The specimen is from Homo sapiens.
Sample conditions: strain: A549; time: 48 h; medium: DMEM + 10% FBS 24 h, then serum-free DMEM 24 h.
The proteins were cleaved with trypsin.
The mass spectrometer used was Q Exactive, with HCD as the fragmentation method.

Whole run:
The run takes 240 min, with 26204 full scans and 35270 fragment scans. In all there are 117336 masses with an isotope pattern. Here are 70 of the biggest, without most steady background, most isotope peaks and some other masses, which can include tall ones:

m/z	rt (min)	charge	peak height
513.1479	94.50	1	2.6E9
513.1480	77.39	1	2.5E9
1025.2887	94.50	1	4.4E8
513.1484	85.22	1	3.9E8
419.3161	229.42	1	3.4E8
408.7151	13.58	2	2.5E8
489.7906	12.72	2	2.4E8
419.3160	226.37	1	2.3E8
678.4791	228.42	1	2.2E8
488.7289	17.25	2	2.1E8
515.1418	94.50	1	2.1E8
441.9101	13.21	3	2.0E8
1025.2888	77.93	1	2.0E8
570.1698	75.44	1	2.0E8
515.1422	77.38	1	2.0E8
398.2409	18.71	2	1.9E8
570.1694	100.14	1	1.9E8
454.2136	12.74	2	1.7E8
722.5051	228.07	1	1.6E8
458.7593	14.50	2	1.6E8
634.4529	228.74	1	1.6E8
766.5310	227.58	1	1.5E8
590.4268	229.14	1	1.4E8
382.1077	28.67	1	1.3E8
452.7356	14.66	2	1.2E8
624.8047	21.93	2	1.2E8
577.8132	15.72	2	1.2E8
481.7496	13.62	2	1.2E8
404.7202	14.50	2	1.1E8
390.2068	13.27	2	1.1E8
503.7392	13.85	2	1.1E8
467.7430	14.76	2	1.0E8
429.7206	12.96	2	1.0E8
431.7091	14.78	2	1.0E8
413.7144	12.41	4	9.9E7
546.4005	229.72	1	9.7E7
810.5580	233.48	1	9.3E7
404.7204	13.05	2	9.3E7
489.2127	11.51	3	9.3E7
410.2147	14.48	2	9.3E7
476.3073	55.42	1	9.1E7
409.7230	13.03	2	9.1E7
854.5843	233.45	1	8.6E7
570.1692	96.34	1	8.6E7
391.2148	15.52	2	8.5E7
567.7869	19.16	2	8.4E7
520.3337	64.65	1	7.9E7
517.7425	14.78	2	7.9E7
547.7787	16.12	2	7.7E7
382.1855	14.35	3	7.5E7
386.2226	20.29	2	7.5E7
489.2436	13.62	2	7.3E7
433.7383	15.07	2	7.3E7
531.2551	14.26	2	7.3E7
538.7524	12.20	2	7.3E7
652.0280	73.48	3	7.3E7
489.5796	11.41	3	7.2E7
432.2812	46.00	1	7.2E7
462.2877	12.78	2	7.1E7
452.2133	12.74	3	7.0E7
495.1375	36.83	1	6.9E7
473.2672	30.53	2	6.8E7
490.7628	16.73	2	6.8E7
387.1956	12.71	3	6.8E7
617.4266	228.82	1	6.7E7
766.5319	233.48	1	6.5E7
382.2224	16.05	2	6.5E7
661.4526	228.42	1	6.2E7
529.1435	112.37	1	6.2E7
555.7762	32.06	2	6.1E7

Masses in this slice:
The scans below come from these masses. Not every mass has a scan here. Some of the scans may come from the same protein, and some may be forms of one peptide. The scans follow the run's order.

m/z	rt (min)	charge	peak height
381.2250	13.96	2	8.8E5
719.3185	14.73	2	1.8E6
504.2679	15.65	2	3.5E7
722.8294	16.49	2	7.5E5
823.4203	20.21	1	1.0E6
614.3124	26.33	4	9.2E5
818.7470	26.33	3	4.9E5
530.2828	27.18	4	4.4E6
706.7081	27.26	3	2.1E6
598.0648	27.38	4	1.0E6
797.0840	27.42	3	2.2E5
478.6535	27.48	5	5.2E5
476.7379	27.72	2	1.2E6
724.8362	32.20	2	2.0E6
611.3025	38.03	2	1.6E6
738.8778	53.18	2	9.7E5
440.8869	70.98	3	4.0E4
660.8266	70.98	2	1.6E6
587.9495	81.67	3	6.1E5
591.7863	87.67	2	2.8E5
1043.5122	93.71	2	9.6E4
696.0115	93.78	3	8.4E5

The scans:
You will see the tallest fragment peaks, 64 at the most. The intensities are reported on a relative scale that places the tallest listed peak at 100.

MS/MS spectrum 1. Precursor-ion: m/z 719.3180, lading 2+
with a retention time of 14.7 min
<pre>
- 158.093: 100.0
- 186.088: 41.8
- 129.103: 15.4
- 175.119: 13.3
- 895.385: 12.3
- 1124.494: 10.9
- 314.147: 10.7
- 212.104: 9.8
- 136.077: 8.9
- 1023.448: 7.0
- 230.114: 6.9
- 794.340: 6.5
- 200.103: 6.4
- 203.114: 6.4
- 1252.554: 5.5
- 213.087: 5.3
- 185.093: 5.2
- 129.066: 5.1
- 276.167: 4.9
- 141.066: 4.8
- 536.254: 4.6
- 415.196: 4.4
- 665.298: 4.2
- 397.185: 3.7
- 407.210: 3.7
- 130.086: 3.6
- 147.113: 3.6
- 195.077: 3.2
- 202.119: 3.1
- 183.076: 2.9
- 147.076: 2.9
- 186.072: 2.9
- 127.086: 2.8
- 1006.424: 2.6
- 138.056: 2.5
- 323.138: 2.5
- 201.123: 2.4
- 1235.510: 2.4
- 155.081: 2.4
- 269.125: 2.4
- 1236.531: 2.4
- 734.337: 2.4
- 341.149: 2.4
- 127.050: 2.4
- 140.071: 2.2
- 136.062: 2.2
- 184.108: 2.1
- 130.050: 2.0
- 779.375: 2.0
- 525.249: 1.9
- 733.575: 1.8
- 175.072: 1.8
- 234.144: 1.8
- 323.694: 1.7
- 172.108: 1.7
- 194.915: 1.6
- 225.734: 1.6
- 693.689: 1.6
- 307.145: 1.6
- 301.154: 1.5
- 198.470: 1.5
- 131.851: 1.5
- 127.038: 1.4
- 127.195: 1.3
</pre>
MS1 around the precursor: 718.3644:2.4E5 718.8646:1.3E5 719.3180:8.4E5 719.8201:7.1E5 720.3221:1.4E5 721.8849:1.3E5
Candidate sequences: {"(cam)-GAQTQTEEEMTR": 0.70}
Marked peaks: 158.093 a(2) | 172.108 int. AQ-CO | 175.119 y(1) | 186.088 b(2) | 200.103 int. AQ | 202.119 int. QT-CO | 212.104 int. QT-H2O | 230.114 int. QT | 276.167 y(2) | 301.154 int. AQT | 314.147 b(3) | 397.185 b(4)-H2O | 407.210 y(3) | 415.196 b(4) | 525.249 b(5)-H2O | 536.254 y(4) | 665.298 y(5) | 794.340 y(6) | 895.385 y(7) | 1006.424 y(8)-NH3 | 1023.448 y(8) | 1124.494 y(9) | 1252.554 y(10)

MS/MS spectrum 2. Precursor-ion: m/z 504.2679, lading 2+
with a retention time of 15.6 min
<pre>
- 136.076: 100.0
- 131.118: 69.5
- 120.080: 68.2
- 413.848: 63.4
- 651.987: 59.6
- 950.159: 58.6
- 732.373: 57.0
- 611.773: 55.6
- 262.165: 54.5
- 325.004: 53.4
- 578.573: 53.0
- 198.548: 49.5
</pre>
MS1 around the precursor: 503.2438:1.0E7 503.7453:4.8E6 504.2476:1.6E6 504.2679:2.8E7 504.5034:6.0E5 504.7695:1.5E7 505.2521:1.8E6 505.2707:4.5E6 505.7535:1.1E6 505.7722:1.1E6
Candidate sequences: {"FKREGNEK": 0.60}
Marked peaks: 120.080 Imm-F | 732.373 b(6)

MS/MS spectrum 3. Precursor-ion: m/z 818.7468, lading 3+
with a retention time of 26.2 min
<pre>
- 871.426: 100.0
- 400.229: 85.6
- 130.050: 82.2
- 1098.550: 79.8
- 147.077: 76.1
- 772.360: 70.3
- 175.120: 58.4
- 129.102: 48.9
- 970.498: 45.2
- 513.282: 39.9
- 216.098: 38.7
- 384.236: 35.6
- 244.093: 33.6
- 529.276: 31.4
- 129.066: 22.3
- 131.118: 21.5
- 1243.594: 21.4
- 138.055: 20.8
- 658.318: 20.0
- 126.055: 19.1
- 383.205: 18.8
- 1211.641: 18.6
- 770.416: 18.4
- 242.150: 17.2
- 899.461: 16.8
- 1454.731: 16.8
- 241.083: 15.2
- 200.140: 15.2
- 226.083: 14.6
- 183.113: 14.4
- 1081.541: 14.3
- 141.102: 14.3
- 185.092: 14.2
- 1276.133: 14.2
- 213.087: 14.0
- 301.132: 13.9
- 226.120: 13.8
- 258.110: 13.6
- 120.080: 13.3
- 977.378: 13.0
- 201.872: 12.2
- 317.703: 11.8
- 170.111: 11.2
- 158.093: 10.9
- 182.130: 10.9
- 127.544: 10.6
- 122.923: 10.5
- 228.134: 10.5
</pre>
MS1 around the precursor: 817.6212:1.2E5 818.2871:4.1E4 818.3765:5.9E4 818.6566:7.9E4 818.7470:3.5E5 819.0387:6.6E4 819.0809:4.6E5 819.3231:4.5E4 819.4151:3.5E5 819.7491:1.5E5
Candidate sequences: {"RQVEKEETNEIQVVNEEPQR": 0.99}
Marked peaks: 158.093 y(1)-NH3 | 175.120 y(1) | 200.140 int. QV-CO | 216.098 int. TN | 226.083 int. NE-H2O | 226.120 int. PQ | 228.134 int. QV | 242.150 int. IQ | 244.093 int. NE | 383.205 y(3)-NH3 | 384.236 b(3) | 400.229 y(3) | 513.282 b(4) | 529.276 y(4) | 658.318 y(5) | 770.416 b(6) | 772.360 y(6) | 871.426 y(7) | 899.461 b(7) | 970.498 y(8) | 1081.541 y(9)-NH3 | 1098.550 y(9) | 1211.641 y(10) | 1243.594 b(10) | 1454.731 y(12)

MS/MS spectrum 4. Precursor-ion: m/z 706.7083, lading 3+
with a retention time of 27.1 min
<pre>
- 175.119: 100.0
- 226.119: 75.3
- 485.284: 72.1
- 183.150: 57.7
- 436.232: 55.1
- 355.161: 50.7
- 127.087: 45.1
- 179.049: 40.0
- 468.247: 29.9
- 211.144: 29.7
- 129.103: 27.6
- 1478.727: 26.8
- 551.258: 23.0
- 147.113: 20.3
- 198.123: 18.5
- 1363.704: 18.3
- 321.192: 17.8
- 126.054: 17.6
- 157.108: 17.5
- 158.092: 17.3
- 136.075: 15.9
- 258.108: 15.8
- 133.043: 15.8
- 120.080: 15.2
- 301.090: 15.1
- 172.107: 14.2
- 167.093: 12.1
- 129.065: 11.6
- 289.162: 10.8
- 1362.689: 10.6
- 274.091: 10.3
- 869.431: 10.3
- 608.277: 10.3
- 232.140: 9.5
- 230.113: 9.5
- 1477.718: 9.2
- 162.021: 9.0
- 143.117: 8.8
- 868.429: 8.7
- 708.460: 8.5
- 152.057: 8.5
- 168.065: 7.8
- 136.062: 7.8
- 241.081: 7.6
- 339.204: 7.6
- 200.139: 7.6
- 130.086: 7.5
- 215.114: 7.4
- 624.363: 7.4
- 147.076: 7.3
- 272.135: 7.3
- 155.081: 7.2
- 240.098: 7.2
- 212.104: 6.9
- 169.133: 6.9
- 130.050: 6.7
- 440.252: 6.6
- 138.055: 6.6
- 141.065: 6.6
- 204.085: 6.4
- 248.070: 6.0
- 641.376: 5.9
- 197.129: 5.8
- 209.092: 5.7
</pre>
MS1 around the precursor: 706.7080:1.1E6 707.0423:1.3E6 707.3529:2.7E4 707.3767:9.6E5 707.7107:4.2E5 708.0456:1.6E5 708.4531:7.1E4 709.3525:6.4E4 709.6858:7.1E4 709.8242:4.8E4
Candidate sequences: {"LPQEPGREQVVEDRPVGGR": 0.99}
Marked peaks: 157.108 y(1)-H2O | 158.092 y(1)-NH3 | 175.119 y(1) | 183.150 a(2) | 211.144 b(2) | 215.114 y(2)-NH3 | 232.140 y(2) | 272.135 y(3)-NH3 | 289.162 y(3) | 321.192 y(6)++ | 339.204 b(3) | 355.161 int. PQE | 440.252 a(4) | 468.247 b(4) | 485.284 y(5) | 624.363 y(6)-NH3 | 641.376 y(6) | 868.429 y(8)-NH3 | 1362.689 b(12) | 1477.718 b(13)

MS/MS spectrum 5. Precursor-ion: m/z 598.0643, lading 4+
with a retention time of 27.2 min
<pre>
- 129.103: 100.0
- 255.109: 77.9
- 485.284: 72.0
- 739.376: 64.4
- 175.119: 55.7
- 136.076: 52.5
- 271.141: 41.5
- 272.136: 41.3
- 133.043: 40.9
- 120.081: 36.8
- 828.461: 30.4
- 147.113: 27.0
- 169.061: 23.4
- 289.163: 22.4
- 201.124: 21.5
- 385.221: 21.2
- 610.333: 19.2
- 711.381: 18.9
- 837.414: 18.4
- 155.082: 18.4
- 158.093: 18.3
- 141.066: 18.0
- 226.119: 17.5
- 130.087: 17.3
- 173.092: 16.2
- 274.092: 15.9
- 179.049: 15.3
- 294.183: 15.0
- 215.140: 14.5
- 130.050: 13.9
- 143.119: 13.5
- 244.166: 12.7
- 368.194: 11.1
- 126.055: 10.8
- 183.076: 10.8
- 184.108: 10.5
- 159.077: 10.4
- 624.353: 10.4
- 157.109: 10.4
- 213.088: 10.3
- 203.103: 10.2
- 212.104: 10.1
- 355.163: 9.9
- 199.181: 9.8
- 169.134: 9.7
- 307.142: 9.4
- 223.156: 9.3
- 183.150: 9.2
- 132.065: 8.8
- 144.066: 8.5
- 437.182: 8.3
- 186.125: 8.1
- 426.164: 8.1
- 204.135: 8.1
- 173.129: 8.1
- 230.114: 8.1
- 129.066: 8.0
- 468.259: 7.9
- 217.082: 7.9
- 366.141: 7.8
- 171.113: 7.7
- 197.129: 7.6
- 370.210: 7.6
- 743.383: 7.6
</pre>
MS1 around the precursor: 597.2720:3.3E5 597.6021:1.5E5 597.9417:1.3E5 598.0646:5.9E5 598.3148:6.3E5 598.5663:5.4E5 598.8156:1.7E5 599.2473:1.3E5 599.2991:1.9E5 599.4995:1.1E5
Against scan 4, the neutral mass is about 271.13 Da heavier. Recurring here: that scan's y(1), y(3) and y(5). Moved by the same mass: scan 4's b(3) to 610.333 (b(5) here), b(4) to 739.376 (b(6) here).
Candidate sequences: {"DRLPQEPGREQVVEDRPVGGR": 0.90}
Marked peaks: 157.109 y(1)-H2O | 158.093 y(1)-NH3 | 175.119 y(1) | 184.108 b(3)-H2O++ | 255.109 b(2)-NH3 | 272.136 b(2) | 289.163 y(3) | 355.163 int. PQE | 368.194 b(3)-NH3 | 385.221 b(3) | 468.259 y(5)-NH3 | 485.284 y(5) | 610.333 b(5) | 624.353 y(6)-NH3 | 711.381 a(6) | 739.376 b(6)

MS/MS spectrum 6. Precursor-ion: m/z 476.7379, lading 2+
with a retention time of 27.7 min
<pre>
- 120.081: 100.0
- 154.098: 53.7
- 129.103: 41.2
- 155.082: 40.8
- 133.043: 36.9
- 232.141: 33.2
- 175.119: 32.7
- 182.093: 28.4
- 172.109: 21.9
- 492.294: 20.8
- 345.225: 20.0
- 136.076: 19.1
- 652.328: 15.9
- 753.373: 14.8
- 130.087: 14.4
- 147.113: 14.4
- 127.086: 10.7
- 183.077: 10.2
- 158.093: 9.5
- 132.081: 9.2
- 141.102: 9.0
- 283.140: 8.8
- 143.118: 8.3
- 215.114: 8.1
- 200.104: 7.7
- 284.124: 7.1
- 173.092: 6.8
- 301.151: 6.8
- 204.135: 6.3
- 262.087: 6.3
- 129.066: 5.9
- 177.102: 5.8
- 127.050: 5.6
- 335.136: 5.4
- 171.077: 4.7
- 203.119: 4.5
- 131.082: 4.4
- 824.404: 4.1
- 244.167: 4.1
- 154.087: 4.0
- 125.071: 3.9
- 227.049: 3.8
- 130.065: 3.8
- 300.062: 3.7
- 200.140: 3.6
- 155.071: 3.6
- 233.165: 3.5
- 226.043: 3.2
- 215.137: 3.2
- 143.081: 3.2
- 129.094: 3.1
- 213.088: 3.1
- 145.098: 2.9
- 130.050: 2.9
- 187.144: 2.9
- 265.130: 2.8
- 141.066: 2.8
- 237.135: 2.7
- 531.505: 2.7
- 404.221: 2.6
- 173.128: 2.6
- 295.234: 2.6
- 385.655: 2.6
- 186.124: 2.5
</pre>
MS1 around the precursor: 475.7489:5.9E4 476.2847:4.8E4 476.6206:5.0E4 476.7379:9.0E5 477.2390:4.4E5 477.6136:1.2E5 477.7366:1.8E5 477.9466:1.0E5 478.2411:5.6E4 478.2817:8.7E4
Candidate sequences: {"QATC(cam)FLGR": 0.99}
Marked peaks: 120.081 Imm-F | 133.043 Imm-C(cam) | 145.098 int. AT-CO | 155.082 int. AT-H2O | 158.093 y(1)-NH3 | 172.109 a(2) | 173.092 int. AT | 175.119 y(1) | 182.093 b(2)-H2O | 183.077 b(2)-NH3 | 200.104 b(2) | 215.114 y(2)-NH3 | 232.141 y(2) | 262.087 int. TC(cam) | 283.140 b(3)-H2O | 284.124 b(3)-NH3 | 301.151 b(3) | 345.225 y(3) | 492.294 y(4) | 652.328 y(5) | 753.373 y(6) | 824.404 y(7)

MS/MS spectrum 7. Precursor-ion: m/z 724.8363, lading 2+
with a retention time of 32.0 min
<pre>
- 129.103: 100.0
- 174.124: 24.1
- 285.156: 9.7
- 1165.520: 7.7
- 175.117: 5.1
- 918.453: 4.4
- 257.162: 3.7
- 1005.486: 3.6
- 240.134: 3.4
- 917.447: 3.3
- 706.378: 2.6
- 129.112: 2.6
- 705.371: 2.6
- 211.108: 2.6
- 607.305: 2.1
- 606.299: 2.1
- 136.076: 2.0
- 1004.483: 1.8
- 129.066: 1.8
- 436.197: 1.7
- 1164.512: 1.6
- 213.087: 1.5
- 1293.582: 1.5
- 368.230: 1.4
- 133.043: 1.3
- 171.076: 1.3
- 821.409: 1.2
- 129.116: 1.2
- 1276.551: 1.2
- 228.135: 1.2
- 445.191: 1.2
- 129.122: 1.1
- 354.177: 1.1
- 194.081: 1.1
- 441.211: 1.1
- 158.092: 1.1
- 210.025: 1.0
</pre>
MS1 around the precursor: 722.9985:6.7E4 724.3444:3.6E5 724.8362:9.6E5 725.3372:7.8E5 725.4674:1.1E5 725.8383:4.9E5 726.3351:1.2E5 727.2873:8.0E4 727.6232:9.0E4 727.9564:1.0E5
Candidate sequences: {"QVGC(cam)DHDYVSLR": 0.90}
Marked peaks: 133.043 Imm-C(cam) | 136.076 Imm-Y | 158.092 y(1)-NH3 | 175.117 y(1) | 211.108 b(2)-NH3 | 228.135 b(2) | 257.162 a(3) | 285.156 b(3) | 445.191 b(4) | 1004.483 y(8) | 1164.512 y(9)

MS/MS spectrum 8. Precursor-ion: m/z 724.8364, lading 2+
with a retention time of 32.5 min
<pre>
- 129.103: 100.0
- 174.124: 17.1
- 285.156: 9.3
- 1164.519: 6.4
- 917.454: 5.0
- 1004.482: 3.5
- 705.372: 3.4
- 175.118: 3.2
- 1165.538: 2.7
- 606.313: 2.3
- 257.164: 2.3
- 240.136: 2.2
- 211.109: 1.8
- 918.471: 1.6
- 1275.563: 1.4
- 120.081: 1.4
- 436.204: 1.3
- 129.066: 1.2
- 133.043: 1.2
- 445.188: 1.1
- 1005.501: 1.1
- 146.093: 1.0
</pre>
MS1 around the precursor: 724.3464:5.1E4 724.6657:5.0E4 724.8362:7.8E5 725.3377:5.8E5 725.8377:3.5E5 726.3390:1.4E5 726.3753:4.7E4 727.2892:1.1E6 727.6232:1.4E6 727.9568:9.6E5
The same precursor as scan 7 and at about the same time. The peaks in common include scan 7's b(3), b(4), y(1), y(8) and y(9).
Candidate sequences: {"QVGC(cam)DHDYVSLR": 0.90}
Marked peaks: 133.043 Imm-C(cam) | 175.118 y(1) | 211.109 b(2)-NH3 | 257.164 a(3) | 285.156 b(3) | 445.188 b(4) | 1004.482 y(8) | 1164.519 y(9)

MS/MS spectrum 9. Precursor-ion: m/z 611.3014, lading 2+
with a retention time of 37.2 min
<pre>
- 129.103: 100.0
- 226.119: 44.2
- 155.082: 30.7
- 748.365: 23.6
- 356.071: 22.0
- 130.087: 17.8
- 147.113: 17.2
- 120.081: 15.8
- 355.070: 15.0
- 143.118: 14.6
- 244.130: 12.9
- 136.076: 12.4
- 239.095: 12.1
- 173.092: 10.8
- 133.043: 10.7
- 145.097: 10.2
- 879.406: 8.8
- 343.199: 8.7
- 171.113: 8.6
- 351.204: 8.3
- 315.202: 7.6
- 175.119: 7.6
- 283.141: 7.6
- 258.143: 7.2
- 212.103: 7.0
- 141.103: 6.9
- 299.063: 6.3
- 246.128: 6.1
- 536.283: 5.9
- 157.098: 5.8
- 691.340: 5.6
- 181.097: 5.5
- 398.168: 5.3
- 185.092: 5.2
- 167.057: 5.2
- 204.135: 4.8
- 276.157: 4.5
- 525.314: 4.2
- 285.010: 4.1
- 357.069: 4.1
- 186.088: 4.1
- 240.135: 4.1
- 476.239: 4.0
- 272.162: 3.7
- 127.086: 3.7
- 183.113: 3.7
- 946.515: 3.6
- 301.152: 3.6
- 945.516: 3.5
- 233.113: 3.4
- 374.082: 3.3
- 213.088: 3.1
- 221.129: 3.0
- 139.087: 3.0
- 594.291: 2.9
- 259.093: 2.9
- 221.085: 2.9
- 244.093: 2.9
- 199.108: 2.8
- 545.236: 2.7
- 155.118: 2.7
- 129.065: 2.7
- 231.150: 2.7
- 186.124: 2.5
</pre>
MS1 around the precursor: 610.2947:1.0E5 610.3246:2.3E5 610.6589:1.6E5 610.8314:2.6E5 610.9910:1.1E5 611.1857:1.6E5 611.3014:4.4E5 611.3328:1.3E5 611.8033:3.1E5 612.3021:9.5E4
Candidate sequences: none found

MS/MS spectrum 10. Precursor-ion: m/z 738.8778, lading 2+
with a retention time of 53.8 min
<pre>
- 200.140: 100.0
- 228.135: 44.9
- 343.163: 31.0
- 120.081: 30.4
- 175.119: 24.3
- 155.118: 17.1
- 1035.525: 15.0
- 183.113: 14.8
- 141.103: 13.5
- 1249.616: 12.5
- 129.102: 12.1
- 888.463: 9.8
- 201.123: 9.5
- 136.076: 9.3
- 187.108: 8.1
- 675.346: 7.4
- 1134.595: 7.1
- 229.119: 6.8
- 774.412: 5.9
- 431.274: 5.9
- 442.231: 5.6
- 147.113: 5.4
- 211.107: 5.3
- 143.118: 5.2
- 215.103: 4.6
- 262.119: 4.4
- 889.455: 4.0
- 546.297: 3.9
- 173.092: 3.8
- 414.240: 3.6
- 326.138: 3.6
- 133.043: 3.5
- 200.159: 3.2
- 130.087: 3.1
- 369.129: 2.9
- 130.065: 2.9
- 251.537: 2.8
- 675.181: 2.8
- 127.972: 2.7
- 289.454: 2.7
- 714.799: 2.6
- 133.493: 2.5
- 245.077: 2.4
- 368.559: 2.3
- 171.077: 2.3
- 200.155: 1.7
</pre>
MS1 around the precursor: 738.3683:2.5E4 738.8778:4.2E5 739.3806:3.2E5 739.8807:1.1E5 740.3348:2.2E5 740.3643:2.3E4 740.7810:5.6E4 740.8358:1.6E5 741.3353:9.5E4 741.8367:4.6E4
Candidate sequences: {"NIDVFNVEDQKR": 0.99}
Marked peaks: 120.081 Imm-F | 175.119 y(1) | 187.108 int. DV-CO | 200.140 a(2) | 201.123 int. ID-CO | 211.107 b(2)-NH3 | 215.103 int. DV | 228.135 b(2) | 229.119 int. ID | 245.077 int. ED | 262.119 int. FN | 326.138 b(3)-NH3 | 343.163 b(3) | 431.274 y(3) | 442.231 b(4) | 546.297 y(4) | 675.346 y(5) | 774.412 y(6) | 888.463 y(7) | 1035.525 y(8) | 1134.595 y(9) | 1249.616 y(10)

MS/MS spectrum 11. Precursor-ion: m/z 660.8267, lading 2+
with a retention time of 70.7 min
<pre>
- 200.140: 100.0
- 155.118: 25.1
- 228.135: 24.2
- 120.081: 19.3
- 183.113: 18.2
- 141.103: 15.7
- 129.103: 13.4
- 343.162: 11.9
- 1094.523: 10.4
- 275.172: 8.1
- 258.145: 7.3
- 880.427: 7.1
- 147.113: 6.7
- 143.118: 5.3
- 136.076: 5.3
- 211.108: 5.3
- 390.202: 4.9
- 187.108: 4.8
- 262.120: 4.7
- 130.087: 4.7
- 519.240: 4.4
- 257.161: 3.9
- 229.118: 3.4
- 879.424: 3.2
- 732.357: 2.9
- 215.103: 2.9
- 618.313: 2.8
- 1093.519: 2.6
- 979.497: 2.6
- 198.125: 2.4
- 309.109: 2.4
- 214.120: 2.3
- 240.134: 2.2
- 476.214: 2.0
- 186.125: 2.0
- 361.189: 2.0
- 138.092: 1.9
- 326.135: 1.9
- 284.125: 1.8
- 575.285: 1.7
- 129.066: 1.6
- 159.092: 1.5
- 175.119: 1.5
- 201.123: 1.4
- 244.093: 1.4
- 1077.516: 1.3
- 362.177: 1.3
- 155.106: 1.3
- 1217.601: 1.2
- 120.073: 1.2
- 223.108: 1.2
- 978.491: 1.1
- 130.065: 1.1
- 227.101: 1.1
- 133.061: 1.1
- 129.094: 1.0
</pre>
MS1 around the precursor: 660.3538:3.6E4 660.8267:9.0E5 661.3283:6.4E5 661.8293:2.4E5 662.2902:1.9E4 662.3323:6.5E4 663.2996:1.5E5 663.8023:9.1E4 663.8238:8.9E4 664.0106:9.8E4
Against scan 10, the neutral mass is about 156.10 Da lighter. Recurring here: that scan's b(2) and b(3). Shifted by that mass: that scan's y(3) to 275.172 (y(2) here), y(4) to 390.202 (y(3) here), y(5) to 519.240 (y(4) here), y(6) to 618.313 (y(5) here), y(7) to 732.357 (y(6) here).
Candidate sequences: {"NIDVFNVEDQK": 0.99}
Marked peaks: 120.081 Imm-F | 129.103 y(1)-H2O | 130.087 y(1)-NH3 | 147.113 y(1) | 186.125 int. NV-CO | 187.108 int. DV-CO | 200.140 a(2) | 201.123 int. ID-CO | 211.108 b(2)-NH3 | 214.120 int. NV | 215.103 int. DV | 228.135 b(2) | 229.118 int. ID | 244.093 int. DQ | 257.161 y(2)-H2O | 258.145 y(2)-NH3 | 262.120 int. FN | 275.172 y(2) | 326.135 b(3)-NH3 | 343.162 b(3) | 361.189 int. VFN | 390.202 y(3) | 476.214 int. DVFN | 519.240 y(4) | 618.313 y(5) | 732.357 y(6) | 879.424 y(7) | 978.491 y(8) | 1093.519 y(9)

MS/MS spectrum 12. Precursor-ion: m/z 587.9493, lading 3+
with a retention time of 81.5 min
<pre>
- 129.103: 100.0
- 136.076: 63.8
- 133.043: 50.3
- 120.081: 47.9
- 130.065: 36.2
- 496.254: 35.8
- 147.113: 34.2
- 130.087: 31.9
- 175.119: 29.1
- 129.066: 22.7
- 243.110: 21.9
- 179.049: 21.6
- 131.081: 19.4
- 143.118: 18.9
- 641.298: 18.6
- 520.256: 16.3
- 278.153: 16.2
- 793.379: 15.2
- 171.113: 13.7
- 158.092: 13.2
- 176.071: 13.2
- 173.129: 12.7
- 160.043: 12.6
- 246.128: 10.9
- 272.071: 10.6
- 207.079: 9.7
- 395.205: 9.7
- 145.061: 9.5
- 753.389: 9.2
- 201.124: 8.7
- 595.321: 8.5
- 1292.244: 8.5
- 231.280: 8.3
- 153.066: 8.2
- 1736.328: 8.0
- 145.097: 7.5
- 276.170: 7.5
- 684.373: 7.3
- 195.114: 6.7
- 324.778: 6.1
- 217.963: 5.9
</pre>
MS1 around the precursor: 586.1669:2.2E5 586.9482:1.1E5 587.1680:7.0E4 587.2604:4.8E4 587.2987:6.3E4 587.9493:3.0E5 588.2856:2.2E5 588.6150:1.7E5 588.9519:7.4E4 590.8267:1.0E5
Candidate sequences: {"KFSYDLSQC(cam)INQMK": 0.90}
Marked peaks: 120.081 Imm-F | 129.103 y(1)-H2O | 130.087 y(1)-NH3 | 133.043 Imm-C(cam) | 136.076 Imm-Y | 147.113 y(1) | 276.170 b(2) | 278.153 y(2) | 520.256 y(4) | 641.298 b(5) | 793.379 y(6)

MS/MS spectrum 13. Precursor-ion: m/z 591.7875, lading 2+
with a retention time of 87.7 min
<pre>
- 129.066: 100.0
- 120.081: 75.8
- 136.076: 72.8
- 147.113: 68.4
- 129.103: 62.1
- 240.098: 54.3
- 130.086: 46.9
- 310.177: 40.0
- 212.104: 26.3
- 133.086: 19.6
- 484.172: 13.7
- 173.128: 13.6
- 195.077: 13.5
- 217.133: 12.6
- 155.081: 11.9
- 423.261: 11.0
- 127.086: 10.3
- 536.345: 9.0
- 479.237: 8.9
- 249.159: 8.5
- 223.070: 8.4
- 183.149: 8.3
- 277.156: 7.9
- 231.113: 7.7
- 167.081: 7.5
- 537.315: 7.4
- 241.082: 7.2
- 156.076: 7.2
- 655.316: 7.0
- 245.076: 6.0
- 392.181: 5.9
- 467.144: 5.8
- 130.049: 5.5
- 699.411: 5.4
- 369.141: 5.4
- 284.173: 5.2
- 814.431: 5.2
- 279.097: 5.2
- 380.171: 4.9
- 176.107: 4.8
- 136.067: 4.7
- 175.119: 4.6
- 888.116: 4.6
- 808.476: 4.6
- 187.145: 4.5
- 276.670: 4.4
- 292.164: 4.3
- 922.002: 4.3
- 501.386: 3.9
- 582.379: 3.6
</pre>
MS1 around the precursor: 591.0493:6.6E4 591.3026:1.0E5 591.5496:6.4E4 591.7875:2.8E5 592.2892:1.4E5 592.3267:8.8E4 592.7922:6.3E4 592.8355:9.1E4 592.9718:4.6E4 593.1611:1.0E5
Candidate sequences: {"(pyro)-QQEDYLLYK": 0.99}
Marked peaks: 129.103 y(1)-H2O | 130.086 y(1)-NH3 | 136.076 Imm-Y | 147.113 y(1) | 212.104 a(2) | 223.070 b(2)-NH3 | 240.098 b(2) | 245.076 int. ED | 249.159 int. YL-CO | 277.156 int. YL | 279.097 int. DY | 292.164 y(2)-H2O | 310.177 y(2) | 369.141 b(3) | 392.181 int. DYL | 423.261 y(3) | 467.144 b(4)-NH3 | 484.172 b(4) | 536.345 y(4) | 699.411 y(5) | 814.431 y(6)

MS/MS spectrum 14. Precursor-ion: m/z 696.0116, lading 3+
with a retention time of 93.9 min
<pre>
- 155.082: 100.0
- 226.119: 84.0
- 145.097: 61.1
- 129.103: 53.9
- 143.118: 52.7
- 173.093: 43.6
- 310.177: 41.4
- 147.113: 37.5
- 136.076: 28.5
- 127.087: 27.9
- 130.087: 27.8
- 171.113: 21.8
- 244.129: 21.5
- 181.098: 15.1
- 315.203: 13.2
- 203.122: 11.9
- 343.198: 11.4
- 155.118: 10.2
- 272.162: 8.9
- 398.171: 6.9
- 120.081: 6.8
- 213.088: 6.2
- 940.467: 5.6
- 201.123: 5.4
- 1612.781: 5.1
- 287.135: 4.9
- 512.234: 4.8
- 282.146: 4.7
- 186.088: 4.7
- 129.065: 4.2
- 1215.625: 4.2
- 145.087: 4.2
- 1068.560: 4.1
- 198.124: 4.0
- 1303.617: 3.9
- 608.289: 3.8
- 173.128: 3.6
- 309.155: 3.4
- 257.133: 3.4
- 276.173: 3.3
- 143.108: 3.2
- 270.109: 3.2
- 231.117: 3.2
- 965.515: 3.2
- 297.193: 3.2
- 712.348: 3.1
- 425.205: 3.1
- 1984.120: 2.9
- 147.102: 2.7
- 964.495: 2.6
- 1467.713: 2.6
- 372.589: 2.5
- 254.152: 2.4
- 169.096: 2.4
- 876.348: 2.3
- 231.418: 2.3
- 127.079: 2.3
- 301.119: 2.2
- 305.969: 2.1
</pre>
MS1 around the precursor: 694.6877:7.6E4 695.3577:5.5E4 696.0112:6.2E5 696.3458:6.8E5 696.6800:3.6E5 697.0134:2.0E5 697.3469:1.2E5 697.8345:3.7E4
Candidate sequences: {"ATAVMPDGQFKDISLSDYK": 0.99}
Marked peaks: 120.081 Imm-F | 129.103 y(1)-H2O | 130.087 y(1)-NH3 | 136.076 Imm-Y | 143.118 int. AV-CO | 145.097 a(2) | 147.113 y(1) | 155.082 b(2)-H2O | 171.113 int. AV | 173.093 b(2) | 173.128 int. IS-CO | 186.088 int. GQ | 201.123 int. IS | 203.122 int. VM-CO | 213.088 int. PD | 226.119 b(3)-H2O | 231.117 int. VM | 244.129 b(3) | 254.152 int. TAV-H2O | 270.109 int. PDG | 272.162 int. TAV | 276.173 int. FK | 310.177 y(2) | 315.203 a(4) | 343.198 b(4) | 398.171 int. PDGQ | 425.205 y(3) | 512.234 y(4) | 608.289 y(5)-NH3 | 712.348 y(6) | 940.467 y(8) | 1068.560 y(9) | 1215.625 y(10) | 1612.781 y(14)

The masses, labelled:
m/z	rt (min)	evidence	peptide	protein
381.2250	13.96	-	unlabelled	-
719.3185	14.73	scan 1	(cam)-GAQTQTEEEMTR (uncertain)	FSTL1, if the peptide is right
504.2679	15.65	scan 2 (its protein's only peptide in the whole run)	FKREGNEK (uncertain)	PIK3R1, if the peptide is right (rests on one peptide)
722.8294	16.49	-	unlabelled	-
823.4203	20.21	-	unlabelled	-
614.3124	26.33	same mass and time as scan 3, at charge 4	RQVEKEETNEIQVVNEEPQR	GOLM1
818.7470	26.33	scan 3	RQVEKEETNEIQVVNEEPQR	GOLM1
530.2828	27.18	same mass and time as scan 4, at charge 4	LPQEPGREQVVEDRPVGGR	GOLM1
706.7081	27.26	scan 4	LPQEPGREQVVEDRPVGGR	GOLM1
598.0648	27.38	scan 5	DRLPQEPGREQVVEDRPVGGR	GOLM1
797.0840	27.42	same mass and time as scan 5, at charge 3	DRLPQEPGREQVVEDRPVGGR	GOLM1
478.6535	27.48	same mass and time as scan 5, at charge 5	DRLPQEPGREQVVEDRPVGGR	GOLM1
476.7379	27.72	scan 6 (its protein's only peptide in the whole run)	QATC(cam)FLGR	FSTL3 (rests on one peptide)
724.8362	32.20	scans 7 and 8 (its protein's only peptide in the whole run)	QVGC(cam)DHDYVSLR	OVCH1 (rests on one peptide)
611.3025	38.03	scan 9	unlabelled	-
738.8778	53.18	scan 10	NIDVFNVEDQKR	GOLM1
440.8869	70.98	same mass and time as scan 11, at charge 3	NIDVFNVEDQK	GOLM1
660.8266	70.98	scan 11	NIDVFNVEDQK	GOLM1
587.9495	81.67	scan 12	KFSYDLSQC(cam)INQMK	GOLM1
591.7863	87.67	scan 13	(pyro)-QQEDYLLYK	RARRES1
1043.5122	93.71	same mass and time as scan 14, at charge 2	ATAVMPDGQFKDISLSDYK	PRDX1
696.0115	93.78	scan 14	ATAVMPDGQFKDISLSDYK	PRDX1

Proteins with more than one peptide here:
- Scans 3, 4, 5, 10, 11 and 12: 6 peptides of Golgi membrane protein 1 (GOLM1, Q8NBJ4). These scans cover residues 151-164, 248-288 and 374-385 of its 401 residues.